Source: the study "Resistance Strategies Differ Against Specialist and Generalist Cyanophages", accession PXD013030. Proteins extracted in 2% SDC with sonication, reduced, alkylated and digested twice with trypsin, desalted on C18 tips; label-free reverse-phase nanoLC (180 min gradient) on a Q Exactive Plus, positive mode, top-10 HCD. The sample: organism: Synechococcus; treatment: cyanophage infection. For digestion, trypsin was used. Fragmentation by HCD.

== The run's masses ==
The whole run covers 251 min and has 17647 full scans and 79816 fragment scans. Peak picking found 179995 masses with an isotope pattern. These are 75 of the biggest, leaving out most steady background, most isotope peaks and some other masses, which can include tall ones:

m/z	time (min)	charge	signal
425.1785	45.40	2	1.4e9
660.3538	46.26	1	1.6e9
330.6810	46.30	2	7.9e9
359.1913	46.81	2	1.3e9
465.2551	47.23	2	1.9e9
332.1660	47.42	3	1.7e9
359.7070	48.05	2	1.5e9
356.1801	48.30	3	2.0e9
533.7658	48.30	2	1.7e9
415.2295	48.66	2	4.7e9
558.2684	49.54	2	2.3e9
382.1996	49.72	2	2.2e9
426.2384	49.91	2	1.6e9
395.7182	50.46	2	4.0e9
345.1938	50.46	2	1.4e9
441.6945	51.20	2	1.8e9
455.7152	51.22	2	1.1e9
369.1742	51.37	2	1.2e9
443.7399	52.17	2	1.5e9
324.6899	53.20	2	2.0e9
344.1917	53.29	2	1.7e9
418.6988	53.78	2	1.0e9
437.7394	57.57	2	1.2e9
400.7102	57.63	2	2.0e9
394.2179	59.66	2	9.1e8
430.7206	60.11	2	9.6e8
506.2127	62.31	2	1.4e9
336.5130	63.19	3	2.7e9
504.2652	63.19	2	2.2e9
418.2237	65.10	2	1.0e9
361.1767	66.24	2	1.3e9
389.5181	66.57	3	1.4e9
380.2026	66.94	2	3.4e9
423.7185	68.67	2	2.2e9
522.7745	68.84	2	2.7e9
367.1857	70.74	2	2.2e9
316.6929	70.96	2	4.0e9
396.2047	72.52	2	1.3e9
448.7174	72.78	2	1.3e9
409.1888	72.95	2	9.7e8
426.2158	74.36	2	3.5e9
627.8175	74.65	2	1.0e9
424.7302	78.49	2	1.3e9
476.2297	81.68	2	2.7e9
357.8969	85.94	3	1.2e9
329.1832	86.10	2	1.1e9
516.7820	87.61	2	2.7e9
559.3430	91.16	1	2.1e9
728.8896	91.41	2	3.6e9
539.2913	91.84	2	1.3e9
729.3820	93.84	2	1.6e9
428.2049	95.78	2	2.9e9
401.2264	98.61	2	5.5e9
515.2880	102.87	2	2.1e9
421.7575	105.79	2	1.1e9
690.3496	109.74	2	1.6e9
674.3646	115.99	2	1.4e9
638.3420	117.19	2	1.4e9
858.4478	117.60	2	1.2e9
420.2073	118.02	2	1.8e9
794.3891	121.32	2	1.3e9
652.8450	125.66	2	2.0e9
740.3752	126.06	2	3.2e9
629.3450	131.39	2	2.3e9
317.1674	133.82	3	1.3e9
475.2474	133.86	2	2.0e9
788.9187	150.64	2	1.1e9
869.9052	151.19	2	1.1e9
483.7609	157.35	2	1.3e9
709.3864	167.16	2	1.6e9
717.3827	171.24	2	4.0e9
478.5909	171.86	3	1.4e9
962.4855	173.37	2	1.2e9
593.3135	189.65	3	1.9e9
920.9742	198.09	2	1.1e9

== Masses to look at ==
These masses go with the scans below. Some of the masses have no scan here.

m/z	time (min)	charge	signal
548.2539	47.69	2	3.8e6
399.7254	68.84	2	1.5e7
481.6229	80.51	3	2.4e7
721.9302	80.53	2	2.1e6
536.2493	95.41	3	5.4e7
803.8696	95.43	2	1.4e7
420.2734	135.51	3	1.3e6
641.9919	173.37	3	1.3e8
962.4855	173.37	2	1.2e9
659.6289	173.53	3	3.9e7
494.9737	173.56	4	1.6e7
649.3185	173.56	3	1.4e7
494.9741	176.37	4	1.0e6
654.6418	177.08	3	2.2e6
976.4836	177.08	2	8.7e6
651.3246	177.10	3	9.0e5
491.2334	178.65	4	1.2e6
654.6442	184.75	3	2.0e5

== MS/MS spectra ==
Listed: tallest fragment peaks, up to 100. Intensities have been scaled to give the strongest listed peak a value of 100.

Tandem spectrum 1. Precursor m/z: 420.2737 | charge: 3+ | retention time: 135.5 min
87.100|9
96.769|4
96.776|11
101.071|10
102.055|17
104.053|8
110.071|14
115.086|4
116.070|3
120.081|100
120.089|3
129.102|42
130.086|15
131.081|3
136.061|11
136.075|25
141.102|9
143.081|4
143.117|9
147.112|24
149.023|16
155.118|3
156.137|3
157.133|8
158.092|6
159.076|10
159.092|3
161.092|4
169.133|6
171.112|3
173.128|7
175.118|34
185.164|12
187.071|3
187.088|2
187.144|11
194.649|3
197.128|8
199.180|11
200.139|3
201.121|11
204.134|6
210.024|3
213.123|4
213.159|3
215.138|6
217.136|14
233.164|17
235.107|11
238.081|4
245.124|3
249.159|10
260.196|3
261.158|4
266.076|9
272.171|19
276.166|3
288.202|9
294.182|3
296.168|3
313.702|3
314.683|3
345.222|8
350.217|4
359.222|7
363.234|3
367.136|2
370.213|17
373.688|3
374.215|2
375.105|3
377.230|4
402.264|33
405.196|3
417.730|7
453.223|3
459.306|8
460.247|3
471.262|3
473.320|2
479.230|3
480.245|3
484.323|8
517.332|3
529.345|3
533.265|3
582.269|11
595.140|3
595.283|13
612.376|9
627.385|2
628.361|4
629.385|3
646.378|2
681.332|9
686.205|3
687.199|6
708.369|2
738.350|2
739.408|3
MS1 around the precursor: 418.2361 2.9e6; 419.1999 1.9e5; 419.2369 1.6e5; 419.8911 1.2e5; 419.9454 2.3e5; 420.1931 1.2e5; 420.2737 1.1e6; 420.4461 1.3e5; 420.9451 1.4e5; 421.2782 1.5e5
Candidate: unidentified

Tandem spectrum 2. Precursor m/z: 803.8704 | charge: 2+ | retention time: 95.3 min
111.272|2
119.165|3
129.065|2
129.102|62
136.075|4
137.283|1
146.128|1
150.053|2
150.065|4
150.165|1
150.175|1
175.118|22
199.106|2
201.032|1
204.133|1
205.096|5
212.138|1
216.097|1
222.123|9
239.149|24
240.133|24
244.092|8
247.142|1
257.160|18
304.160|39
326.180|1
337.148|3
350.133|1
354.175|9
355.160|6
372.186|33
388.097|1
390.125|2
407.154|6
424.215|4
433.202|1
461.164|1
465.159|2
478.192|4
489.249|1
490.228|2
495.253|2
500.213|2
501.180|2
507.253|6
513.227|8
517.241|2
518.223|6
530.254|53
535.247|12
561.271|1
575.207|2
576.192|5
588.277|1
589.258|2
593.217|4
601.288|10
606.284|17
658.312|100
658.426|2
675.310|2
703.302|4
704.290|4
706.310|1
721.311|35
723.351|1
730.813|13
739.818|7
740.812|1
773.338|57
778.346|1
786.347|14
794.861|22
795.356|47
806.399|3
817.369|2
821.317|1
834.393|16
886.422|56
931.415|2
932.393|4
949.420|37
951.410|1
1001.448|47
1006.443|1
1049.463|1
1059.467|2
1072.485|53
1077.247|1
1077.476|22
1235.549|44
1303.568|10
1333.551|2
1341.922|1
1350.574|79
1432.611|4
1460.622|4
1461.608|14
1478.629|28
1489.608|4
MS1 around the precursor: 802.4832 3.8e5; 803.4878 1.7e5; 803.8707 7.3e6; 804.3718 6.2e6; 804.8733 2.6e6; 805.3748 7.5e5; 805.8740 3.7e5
Candidate: KQDYADIDGAPEER (99%)
Peak labels:
658.312  y6
1350.574  y12
773.338  y7
886.422  y8
1072.485  y10
530.254  y4
1001.448  y9
795.356  p-NH3^2+
1235.549  y11
304.160  y2
949.420  b8
721.311  b6
372.186  b3
1478.629  y13
239.149  b2-H2O
240.133  b2-NH3
175.118  y1
794.861  p-H2O^2+
1077.476  b10
257.160  b2
606.284  b5
834.393  b7
1461.608  y13-NH3
730.813  y13-H2O^2+
535.247  b4
1303.568  b12
601.288  y5
354.175  b3-H2O
244.092  int QD
513.227  y4-NH3
739.818  y13^2+
407.154  int QDY
355.160  b3-NH3
518.223  b4-NH3
507.253  a4
703.302  b6-H2O
136.075  Imm-Y
1432.611  b13
478.192  int QDYA
932.393  b8-NH3
1460.622  y13-H2O
704.290  b6-NH3
806.399  a7
589.258  b5-NH3
1333.551  y12-NH3
517.241  b4-H2O
1059.467  b10-H2O
465.159  int DYAD
129.065  int GA
931.415  b8-H2O
817.369  b7-NH3
1006.443  b9
350.133  int DYA
433.202  y3
588.277  b5-H2O
216.097  int QD-CO

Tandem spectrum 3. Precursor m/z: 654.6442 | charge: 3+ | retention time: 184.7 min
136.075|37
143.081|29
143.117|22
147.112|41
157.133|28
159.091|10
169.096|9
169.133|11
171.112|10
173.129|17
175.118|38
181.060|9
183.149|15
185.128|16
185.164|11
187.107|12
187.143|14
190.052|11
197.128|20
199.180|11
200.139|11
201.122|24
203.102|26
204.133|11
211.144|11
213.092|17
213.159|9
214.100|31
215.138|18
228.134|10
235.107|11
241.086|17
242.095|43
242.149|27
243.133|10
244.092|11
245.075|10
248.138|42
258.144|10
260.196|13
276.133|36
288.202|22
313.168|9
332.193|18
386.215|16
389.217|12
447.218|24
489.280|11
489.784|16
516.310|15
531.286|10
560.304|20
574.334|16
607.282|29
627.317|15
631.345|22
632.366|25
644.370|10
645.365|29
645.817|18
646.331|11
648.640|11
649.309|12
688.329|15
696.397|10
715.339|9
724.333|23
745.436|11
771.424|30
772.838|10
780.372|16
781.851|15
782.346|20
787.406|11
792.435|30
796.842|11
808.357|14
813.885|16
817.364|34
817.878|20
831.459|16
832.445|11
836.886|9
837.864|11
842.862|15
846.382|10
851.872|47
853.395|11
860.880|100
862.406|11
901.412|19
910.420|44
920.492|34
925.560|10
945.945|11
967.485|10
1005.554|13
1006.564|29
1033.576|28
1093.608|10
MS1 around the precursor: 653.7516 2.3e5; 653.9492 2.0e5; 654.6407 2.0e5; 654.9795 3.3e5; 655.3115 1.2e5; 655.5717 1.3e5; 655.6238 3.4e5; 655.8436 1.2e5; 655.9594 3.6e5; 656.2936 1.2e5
Candidate: unassigned

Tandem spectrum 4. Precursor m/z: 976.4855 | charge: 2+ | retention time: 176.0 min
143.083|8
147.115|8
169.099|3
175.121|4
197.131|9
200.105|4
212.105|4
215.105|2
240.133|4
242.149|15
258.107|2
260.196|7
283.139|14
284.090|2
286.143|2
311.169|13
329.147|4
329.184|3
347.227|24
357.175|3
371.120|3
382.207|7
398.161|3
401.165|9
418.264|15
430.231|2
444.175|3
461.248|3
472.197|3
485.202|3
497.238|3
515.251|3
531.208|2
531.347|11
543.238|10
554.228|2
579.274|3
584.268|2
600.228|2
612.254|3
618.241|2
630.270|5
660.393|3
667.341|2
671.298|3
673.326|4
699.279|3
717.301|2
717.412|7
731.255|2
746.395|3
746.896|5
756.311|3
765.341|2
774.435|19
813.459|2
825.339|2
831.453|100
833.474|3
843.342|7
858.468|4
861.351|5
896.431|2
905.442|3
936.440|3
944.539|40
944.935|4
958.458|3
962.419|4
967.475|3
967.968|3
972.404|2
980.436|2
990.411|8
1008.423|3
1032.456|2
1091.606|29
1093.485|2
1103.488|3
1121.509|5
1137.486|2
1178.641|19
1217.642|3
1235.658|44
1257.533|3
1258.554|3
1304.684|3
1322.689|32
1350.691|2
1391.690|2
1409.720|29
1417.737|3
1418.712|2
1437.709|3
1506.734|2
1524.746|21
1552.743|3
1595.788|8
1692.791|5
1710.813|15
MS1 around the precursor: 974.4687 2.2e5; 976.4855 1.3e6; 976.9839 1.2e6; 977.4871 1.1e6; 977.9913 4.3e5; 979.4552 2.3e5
Candidate: AAVS[Formyl]ADSSGSFIGGGELASLK (85%)
Peak labels:
831.453  y9
1235.658  y13
944.539  y10
1322.689  y14
1409.720  y15
1091.606  y11
347.227  y3
1524.746  y16
1178.641  y12
774.435  y8
418.264  y4
242.149  b3
1710.813  y18
531.347  y5
543.238  b6
401.165  int VS[Formyl]AD
147.115  y1
1595.788  y17
143.083  b2
990.411  b11-H2O
843.342  b10-H2O
717.412  y7
260.196  y2
630.270  b7
861.351  b10
1121.509  b12
756.311  b9-H2O
967.968  p-NH3^2+
612.254  b7-H2O
1103.488  b12-H2O
357.175  b4
1217.642  y13-H2O
1008.423  b11
967.475  p-H2O^2+
660.393  y6
1304.684  y14-H2O
905.442  y19^2+
1506.734  y16-H2O
717.301  b8
896.431  y19-H2O^2+

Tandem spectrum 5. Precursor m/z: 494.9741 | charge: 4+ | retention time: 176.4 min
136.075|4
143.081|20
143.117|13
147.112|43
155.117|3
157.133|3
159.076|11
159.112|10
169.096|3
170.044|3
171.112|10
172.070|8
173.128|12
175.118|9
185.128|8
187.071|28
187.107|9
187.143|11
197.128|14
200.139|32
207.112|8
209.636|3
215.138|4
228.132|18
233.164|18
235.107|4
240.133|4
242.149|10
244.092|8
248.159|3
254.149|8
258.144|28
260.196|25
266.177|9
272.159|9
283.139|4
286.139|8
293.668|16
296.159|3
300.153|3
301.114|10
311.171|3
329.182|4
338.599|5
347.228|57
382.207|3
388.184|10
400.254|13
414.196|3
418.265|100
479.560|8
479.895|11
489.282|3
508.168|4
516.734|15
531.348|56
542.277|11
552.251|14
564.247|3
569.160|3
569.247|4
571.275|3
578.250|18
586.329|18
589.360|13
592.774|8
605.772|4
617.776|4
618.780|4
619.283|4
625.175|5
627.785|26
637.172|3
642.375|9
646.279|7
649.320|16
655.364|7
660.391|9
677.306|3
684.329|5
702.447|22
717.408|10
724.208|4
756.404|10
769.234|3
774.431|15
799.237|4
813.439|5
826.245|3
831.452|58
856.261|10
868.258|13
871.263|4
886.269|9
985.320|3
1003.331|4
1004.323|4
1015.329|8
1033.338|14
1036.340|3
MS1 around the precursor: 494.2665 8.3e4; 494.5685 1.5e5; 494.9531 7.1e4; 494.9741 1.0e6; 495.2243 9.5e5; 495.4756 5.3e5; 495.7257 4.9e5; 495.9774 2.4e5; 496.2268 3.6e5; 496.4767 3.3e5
Relative to scan 4, the neutral mass is about 24.91 Da heavier. Recurring here: that scan's y2, y3, y4, y5, y6, y7, y8 and y9. Shifted by that mass: scan 4's b10 to 886.269, b11 to 1033.338.
Candidate: AAVSADSSGSFIGGGELASLK + an iron(III) ion in place of three protons (+52.911 Da) (site open) (90%)
Peak labels:
418.265  y4
831.452  y9
347.228  y3
531.348  y5
147.112  y1
258.144  int AVS
187.071  int GE
260.196  y2
143.081  b2
228.132  int IGG
774.431  y8
1033.338  b11
143.117  int AV-CO
868.258  b10-H2O
400.254  y4-H2O
159.076  int SA
171.112  int AV
242.149  b3
159.112  int VS-CO
717.408  y7
301.114  int GGGE
272.159  int LAS
187.107  int VS
886.269  b10
642.375  y6-H2O
266.177  y5^2+
660.391  y6
244.092  int GGE
1015.329  b11-H2O
207.112  int SF-CO
172.070  int GGG
254.149  int LAS-H2O
185.128  int LA
813.439  y9-H2O
799.237  b9
240.133  int AVS-H2O
329.182  b4
235.107  int SF
724.208  b8-H2O
157.133  int LA-CO
300.153  int GEL
311.171  b4-H2O
169.096  int VS-H2O
382.207  b5-H2O
209.636  y4^2+
637.172  b7-H2O

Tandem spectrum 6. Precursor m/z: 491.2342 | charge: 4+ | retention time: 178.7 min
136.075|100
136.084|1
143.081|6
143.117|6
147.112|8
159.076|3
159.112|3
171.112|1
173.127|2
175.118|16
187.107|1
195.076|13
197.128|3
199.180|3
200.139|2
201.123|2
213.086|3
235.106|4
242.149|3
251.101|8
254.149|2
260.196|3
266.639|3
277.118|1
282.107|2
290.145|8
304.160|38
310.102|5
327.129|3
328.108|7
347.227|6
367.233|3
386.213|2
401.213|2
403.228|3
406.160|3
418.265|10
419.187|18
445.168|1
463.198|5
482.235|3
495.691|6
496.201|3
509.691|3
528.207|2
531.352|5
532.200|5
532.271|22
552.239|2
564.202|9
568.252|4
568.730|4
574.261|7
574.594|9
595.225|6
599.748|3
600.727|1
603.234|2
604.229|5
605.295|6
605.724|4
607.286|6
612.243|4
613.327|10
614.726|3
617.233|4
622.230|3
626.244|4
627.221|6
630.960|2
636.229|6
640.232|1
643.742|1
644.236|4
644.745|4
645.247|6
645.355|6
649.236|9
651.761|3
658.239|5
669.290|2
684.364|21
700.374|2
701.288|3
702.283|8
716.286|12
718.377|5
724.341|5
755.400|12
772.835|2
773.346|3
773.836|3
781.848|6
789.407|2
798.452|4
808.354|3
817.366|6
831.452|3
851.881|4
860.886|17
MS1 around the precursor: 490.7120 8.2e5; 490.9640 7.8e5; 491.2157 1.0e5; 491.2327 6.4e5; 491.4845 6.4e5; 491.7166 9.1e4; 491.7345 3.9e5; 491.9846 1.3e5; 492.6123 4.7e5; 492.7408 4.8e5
Candidate: AAVSADSSGSFIGGGELASLK with a potassium ion in place of a proton (+37.956 Da); the site is not settled (40%)
Peak labels:
860.886  y18^2+
418.265  y4
147.112  y1
143.081  b2
817.366  y17^2+
781.848  y16^2+
347.227  y3
531.352  y5
851.881  y18-H2O^2+
773.346  y16-NH3^2+
831.452  y9
260.196  y2
242.149  b3
201.123  y4-NH3^2+
640.232  b7

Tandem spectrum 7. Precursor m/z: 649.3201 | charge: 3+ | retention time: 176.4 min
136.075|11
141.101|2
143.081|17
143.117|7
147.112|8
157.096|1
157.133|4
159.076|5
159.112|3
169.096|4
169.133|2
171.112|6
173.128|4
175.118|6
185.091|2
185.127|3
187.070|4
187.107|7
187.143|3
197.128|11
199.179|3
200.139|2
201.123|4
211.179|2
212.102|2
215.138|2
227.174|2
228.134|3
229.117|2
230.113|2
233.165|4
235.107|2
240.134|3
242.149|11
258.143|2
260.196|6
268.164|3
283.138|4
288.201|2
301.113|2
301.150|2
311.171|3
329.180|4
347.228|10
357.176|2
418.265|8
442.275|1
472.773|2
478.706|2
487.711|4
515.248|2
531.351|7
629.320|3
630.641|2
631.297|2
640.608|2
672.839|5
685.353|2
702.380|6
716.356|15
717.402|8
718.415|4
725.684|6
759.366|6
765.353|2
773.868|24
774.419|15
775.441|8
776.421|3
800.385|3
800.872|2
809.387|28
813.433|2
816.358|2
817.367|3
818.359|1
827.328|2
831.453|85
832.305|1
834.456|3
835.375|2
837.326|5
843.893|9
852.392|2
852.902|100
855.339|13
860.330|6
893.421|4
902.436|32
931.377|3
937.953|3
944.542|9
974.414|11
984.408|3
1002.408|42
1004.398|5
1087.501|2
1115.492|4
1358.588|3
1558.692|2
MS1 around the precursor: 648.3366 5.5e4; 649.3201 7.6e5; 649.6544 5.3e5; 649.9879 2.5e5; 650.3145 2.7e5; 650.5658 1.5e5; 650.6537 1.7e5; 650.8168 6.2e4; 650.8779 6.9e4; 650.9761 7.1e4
Candidate: no confident match

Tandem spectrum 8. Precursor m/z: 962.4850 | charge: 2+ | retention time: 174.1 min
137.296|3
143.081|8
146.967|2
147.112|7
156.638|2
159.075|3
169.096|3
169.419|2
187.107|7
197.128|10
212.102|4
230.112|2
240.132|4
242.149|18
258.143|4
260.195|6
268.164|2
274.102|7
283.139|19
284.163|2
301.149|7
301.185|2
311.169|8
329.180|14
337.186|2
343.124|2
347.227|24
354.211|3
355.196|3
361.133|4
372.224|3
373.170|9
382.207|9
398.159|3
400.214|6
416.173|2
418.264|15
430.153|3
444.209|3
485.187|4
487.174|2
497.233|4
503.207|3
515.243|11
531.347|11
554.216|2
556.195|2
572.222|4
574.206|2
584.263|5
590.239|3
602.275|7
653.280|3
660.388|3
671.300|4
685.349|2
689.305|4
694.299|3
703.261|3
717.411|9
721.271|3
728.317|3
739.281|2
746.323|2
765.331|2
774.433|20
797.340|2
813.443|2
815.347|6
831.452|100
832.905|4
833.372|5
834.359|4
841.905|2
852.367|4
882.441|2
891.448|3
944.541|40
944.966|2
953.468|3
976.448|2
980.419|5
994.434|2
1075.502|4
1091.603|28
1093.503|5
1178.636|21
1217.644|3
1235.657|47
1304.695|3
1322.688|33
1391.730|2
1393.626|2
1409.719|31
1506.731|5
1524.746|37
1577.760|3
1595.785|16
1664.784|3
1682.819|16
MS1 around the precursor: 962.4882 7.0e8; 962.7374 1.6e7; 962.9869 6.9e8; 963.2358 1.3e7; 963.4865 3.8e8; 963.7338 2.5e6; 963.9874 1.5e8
Against scan 4, this peptide measures about 28.00 Da lighter. Recurring here: that scan's y10, y11, y12, y13, y14, y15, y16 and y17. Shifted by that mass: that scan's b4 to 329.180, b6 to 515.243, b7 to 602.275, b8 to 689.305, b11 to 980.419.
Candidate: AAVSADSSGSFIGGGELASLK (99%)
Peak labels:
831.452  y9
1235.657  y13
944.541  y10
1524.746  y16
1322.688  y14
1409.719  y15
1091.603  y11
347.227  y3
1178.636  y12
774.433  y8
242.149  b3
1595.785  y17
1682.819  y18
418.264  y4
329.180  b4
531.347  y5
515.243  b6
717.411  y7
382.207  b5-H2O
373.170  int VSAD
143.081  b2
311.169  b4-H2O
602.275  b7
147.112  y1
274.102  int SAD
187.107  int VS
260.195  y2
815.347  b10-H2O
400.214  b5
1506.731  y16-H2O
1093.503  b12
584.263  b7-H2O
980.419  b11
497.233  b6-H2O
671.300  b8-H2O
689.305  b8
258.143  int AVS
361.133  int SADS
240.132  int AVS-H2O
832.905  y18-H2O^2+
1075.502  b12-H2O
953.468  p-H2O^2+
1217.644  y13-H2O
660.388  y6
728.317  b9-H2O
891.448  y19^2+
159.075  int SA
372.224  a5
169.096  int VS-H2O
841.905  y18^2+
746.323  b9
1393.626  b16
882.441  y19-H2O^2+
813.443  y9-H2O
301.185  a4

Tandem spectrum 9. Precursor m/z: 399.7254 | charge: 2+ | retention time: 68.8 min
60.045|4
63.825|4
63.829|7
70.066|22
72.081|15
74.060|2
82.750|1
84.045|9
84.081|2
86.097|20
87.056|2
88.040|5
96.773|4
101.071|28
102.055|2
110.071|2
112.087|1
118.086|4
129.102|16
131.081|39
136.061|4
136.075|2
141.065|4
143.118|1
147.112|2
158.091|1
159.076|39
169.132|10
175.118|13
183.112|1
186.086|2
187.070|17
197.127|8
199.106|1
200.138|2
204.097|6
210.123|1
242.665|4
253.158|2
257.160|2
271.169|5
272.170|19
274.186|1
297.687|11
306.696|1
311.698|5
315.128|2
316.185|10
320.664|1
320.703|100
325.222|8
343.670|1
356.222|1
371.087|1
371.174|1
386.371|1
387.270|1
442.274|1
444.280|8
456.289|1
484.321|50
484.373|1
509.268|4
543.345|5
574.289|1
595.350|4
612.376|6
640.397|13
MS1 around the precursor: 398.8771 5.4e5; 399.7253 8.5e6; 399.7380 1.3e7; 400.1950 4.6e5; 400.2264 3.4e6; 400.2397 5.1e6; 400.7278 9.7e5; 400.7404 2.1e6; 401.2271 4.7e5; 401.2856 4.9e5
Candidate: ADQPIVR (98%)
Peak labels:
484.321  y4
159.076  a2
101.071  Imm-Q
70.066  Imm-P
86.097  Imm-L/I
187.070  b2
72.081  Imm-V
175.118  y1
84.045  Imm-Q-NH3
612.376  y5
88.040  Imm-D
595.350  y5-NH3
242.665  y4^2+
257.160  y2-NH3
315.128  b3
387.270  y3
158.091  y1-NH3
274.186  y2
306.696  y5^2+
112.087  Imm-R-NH3

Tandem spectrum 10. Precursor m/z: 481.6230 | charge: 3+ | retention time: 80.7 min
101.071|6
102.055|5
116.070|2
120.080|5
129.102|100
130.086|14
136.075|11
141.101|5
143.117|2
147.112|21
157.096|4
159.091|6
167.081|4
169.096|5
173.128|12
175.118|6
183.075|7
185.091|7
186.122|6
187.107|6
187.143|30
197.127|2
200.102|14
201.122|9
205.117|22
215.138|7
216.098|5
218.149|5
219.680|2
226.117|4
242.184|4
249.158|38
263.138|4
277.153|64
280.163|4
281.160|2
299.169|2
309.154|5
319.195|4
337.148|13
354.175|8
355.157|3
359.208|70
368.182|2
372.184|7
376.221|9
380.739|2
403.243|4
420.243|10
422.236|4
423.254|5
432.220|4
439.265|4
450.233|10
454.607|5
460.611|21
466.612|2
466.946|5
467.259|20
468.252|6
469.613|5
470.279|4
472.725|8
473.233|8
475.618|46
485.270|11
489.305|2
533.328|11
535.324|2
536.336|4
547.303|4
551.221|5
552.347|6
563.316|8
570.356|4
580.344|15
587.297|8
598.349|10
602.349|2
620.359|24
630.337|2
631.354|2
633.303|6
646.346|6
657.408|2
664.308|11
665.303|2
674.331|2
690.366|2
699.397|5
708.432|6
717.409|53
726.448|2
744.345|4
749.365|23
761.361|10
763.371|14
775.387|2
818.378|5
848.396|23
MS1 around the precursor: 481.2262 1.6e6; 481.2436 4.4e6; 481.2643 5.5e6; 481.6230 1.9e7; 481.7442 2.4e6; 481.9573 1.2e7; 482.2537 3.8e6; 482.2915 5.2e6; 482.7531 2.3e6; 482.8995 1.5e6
Candidate: EGK[Carbamidomethyl]LLKPSITTAK (55%); alternatively [Carbamidomethyl]-EGKLLKPSITTAK (15%)
The fragments leave the site open.
Peak labels for the leading candidate:
129.102  y1-H2O
359.208  y7^2+
717.409  y7
475.618  p-H2O^3+
620.359  y6
147.112  y1
467.259  b4-H2O
580.344  b5-H2O
130.086  y1-NH3
533.328  y5
485.270  b4
420.243  y4
598.349  b5
201.122  y2-NH3
354.175  b3-H2O
372.184  b3
708.432  b6-H2O
423.254  y8^2+
699.397  y7-H2O
102.055  a1
218.149  y2
319.195  y3
403.243  b7-H2O^2+
536.336  y10^2+
570.356  a5
355.157  b3-NH3
657.408  y12^2+
726.448  b6
602.349  y6-H2O

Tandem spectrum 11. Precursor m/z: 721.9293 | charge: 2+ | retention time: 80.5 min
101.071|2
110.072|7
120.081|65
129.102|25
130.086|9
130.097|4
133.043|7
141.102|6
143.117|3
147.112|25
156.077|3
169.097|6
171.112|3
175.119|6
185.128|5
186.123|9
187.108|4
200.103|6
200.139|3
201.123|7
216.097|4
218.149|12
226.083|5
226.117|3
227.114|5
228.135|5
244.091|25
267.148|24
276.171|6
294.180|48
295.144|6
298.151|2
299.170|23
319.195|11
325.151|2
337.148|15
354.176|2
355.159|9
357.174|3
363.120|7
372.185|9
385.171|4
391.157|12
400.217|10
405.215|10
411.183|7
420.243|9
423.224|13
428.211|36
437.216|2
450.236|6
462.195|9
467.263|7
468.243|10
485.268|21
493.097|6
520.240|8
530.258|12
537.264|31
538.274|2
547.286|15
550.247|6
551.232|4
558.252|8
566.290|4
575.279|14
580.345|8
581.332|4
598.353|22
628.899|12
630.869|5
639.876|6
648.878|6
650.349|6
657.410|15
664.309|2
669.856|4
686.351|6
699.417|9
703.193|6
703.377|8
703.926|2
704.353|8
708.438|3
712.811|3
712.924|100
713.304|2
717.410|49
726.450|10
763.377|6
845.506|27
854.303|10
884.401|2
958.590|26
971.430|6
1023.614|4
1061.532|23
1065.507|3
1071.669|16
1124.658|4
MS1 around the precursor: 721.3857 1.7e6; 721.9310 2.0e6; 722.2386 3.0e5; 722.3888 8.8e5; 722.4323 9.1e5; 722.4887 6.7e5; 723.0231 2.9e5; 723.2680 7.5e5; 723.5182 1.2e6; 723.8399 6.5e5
Candidate: [Carbamidomethyl]-EGKLLKPSITTAK (40%); alternatively E[Carbamidomethyl]GKLLKPSITTAK (15%); alternatively EGK[Carbamidomethyl]LLKPSITTAK (15%)
The fragments leave the site open.
Peak labels for the leading candidate:
712.924  p-H2O^2+
717.410  y7
845.506  y8
958.590  y9
147.112  y1
129.102  y1-H2O
244.091  b2
598.353  b5
485.268  b4
1071.669  y10
628.899  y12^2+
218.149  y2
319.195  y3
726.450  b6
468.243  b4-NH3
186.123  int GK
420.243  y4
130.086  y1-NH3
372.185  b3
355.159  b3-NH3
580.345  b5-H2O
467.263  b4-H2O
201.123  y2-NH3
648.878  b12^2+
639.876  b12-H2O^2+
226.083  b2-H2O
1124.658  b10
216.097  a2
1023.614  b9
581.332  b5-NH3
708.438  b6-H2O
200.139  y2-H2O
354.176  b3-H2O

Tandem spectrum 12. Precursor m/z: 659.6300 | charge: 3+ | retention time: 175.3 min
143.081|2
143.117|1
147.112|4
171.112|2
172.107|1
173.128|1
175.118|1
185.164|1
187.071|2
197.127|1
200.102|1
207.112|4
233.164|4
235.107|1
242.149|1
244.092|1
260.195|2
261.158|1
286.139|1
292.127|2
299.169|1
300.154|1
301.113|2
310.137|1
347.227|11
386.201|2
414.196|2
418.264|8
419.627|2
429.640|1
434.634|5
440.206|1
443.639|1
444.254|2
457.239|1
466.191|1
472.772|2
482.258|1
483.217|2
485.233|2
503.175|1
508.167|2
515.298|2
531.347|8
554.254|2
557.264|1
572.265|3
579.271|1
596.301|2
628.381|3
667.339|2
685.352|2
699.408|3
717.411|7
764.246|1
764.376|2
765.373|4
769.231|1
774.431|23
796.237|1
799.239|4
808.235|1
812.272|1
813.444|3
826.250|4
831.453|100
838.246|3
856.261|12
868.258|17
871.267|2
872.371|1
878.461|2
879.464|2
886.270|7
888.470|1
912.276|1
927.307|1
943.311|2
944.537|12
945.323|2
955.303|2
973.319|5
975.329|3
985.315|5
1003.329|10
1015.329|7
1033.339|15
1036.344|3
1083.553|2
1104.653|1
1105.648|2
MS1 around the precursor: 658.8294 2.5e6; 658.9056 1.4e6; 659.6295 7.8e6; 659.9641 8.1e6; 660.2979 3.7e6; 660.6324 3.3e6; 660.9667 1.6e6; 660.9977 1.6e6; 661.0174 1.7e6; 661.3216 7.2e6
Same neutral mass as scan 5, in a different charge state. Recurring here: scan 5's y1, y2, y3, y4, y5, y7, y8 and y9.
Candidate: AAVSADSSGSFIGGGELASLK with an iron(III) ion in place of three protons (+52.911 Da) (unlocalised) (90%)
Peak labels:
831.453  y9
774.431  y8
868.258  b10-H2O
1033.339  b11
944.537  y10
347.227  y3
418.264  y4
531.347  y5
717.411  y7
886.270  b10
1015.329  b11-H2O
799.239  b9
233.164  int FI-CO
147.112  y1
207.112  int SF-CO
813.444  y9-H2O
260.195  y2
301.113  int GGGE
292.127  int GSF
171.112  int AV
472.772  y10^2+
187.071  int GE
143.081  b2
235.107  int SF
143.117  int AV-CO
242.149  b3
244.092  int GGE
300.154  int GEL
261.158  int FI

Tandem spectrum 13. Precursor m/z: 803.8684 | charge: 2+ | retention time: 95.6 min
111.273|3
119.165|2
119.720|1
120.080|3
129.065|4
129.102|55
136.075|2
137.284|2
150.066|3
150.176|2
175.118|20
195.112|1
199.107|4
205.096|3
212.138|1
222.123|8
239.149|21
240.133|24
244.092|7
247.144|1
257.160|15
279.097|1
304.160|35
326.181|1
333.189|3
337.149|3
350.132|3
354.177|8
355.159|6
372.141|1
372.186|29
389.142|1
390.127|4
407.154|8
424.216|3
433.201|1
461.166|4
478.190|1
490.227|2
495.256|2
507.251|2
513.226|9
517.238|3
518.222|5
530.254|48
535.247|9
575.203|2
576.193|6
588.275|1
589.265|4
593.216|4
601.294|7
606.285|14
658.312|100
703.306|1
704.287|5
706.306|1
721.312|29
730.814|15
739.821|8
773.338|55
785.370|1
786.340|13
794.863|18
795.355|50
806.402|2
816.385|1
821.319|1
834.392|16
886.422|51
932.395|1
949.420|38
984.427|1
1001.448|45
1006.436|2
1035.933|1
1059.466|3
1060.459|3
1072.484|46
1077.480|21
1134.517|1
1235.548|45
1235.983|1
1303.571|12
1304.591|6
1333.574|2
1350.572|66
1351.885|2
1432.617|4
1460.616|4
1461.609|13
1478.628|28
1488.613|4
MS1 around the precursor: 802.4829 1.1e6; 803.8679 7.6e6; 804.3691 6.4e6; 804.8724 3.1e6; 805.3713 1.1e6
The same precursor as scan 2 and at about the same time. Recurring here: that scan's y7, y8, y9, y10, y11, y12, y13 and y13^2+.
Candidate: KQDYADIDGAPEER (99%)
Peak labels:
658.312  y6
1350.572  y12
773.338  y7
886.422  y8
795.355  p-NH3^2+
530.254  y4
1072.484  y10
1001.448  y9
1235.548  y11
949.420  b8
304.160  y2
721.312  b6
372.186  b3
1478.628  y13
240.133  b2-NH3
239.149  b2-H2O
1077.480  b10
175.118  y1
794.863  p-H2O^2+
834.392  b7
257.160  b2
730.814  y13-H2O^2+
606.285  b5
1461.609  y13-NH3
1303.571  b12
535.247  b4
513.226  y4-NH3
354.177  b3-H2O
739.821  y13^2+
407.154  int QDY
601.294  y5
244.092  int QD
355.159  b3-NH3
704.287  b6-NH3
518.222  b4-NH3
589.265  b5-NH3
1432.617  b13
1460.616  y13-H2O
129.065  int GA
350.132  int DYA
1060.459  b10-NH3
517.238  b4-H2O
1059.466  b10-H2O
806.402  a7
507.251  a4
136.075  Imm-Y
1006.436  b9
588.275  b5-H2O
984.427  y9-NH3
703.306  b6-H2O
932.395  b8-NH3
279.097  int DY
816.385  b7-H2O
433.201  y3
478.190  int QDYA

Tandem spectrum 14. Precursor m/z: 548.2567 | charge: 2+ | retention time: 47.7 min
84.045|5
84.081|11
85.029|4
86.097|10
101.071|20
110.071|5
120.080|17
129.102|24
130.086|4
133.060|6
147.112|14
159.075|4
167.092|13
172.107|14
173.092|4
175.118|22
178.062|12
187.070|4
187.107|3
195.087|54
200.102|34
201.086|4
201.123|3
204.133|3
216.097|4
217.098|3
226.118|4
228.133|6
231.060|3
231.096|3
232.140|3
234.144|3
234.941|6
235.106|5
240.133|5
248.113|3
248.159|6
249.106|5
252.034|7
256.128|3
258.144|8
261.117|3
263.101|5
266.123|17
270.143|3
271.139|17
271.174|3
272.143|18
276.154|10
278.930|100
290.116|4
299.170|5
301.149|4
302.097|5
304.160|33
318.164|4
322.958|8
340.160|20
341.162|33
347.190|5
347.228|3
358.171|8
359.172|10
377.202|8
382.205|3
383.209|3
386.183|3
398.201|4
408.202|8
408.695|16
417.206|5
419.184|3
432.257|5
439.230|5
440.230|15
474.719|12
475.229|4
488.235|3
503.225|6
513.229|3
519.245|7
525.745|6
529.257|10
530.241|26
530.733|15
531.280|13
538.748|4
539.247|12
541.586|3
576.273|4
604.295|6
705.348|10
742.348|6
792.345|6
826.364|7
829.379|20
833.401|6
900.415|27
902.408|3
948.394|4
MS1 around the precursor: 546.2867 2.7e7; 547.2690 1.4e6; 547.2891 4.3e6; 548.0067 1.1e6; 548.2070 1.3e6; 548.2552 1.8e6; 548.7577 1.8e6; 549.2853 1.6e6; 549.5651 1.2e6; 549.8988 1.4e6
Candidate: FDQTK[Carbamidomethyl]DER (75%)
Peak labels:
304.160  y2
175.118  y1
101.071  Imm-Q
120.080  Imm-F
408.695  y6-NH3^2+
474.719  y7^2+
539.247  p-H2O^2+
705.348  y5
408.202  y6-H2O^2+
792.345  b6
604.295  y4
833.401  y6
84.045  Imm-E-H2O
263.101  b2
417.206  y6^2+
235.106  a2
419.184  y3

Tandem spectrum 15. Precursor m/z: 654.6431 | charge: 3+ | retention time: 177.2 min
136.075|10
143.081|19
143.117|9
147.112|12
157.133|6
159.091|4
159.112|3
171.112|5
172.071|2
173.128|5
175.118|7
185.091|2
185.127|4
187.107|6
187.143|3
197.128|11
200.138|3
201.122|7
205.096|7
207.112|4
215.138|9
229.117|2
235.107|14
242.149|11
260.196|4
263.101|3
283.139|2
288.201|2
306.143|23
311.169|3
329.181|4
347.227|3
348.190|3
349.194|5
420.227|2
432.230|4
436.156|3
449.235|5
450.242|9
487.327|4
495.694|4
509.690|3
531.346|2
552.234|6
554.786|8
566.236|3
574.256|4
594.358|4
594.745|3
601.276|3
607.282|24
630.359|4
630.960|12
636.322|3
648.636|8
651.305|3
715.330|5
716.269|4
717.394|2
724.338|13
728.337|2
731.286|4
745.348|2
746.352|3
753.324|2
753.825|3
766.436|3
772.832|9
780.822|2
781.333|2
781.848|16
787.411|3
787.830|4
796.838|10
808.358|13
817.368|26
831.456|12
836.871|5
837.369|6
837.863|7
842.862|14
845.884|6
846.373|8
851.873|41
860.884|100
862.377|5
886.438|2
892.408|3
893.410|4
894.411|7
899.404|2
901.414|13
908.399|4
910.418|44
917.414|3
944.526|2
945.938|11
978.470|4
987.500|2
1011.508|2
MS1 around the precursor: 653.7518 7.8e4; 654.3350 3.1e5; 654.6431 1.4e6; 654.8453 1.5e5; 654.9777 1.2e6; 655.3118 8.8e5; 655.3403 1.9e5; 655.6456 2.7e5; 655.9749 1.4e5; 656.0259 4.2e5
Relative to scan 8, the neutral mass is about 37.95 Da heavier. Recurring here: scan 8's b3, b4, y1, y2, y3, y5, y9 and y10. Moved by the same mass, divided by the ion's charge: scan 8's y18^2+ to 860.884, y19^2+ to 910.418.
Candidate: AAVSADSSGSFIGGGELASLK with a potassium ion in place of a proton (+37.956 Da); the site is not settled (90%)
Peak labels:
860.884  y18^2+
910.418  y19^2+
851.873  y18-H2O^2+
817.368  y17^2+
607.282  y19^3+
143.081  b2
781.848  y16^2+
235.107  int SF
901.414  y19-H2O^2+
808.358  y17-H2O^2+
831.456  y9
630.960  y20^3+
147.112  y1
945.938  y20^2+
242.149  b3
143.117  int AV-CO
648.636  p-H2O^3+
201.122  y4-NH3^2+
187.107  int VS
157.133  int LA-CO
171.112  int AV
260.196  y2
574.256  y18^3+
185.127  int LA
329.181  b4
207.112  int SF-CO
348.190  int SFI
311.169  b4-H2O
347.227  y3
159.112  int VS-CO
531.346  y5
172.071  int GGG
944.526  y10

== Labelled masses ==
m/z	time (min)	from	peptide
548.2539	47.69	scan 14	FDQTK[Carbamidomethyl]DER (uncertain)
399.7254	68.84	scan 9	ADQPIVR
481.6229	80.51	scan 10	EGK[Carbamidomethyl]LLKPSITTAK (uncertain)
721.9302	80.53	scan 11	[Carbamidomethyl]-EGKLLKPSITTAK (only a guess)
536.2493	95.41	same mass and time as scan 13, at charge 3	KQDYADIDGAPEER
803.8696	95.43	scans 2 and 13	KQDYADIDGAPEER
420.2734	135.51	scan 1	unassigned
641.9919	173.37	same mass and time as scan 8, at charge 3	AAVSADSSGSFIGGGELASLK
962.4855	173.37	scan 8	AAVSADSSGSFIGGGELASLK
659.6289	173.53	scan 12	AAVSADSSGSFIGGGELASLK + an iron(III) ion in place of three protons (+52.911 Da) (site open)
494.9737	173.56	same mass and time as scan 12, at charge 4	AAVSADSSGSFIGGGELASLK, carrying an iron(III) ion in place of three protons (+52.911 Da) at an undetermined site
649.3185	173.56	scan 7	unassigned
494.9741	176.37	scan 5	AAVSADSSGSFIGGGELASLK with an iron(III) ion in place of three protons (+52.911 Da) (unlocalised)
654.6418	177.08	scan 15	AAVSADSSGSFIGGGELASLK with a potassium ion in place of a proton (+37.956 Da) (unlocalised)
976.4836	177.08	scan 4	AAVS[Formyl]ADSSGSFIGGGELASLK
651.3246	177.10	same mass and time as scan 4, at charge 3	AAVS[Formyl]ADSSGSFIGGGELASLK
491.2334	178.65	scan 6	AAVSADSSGSFIGGGELASLK plus a potassium ion in place of a proton (+37.956 Da), site not determined (only a guess)
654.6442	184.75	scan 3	unassigned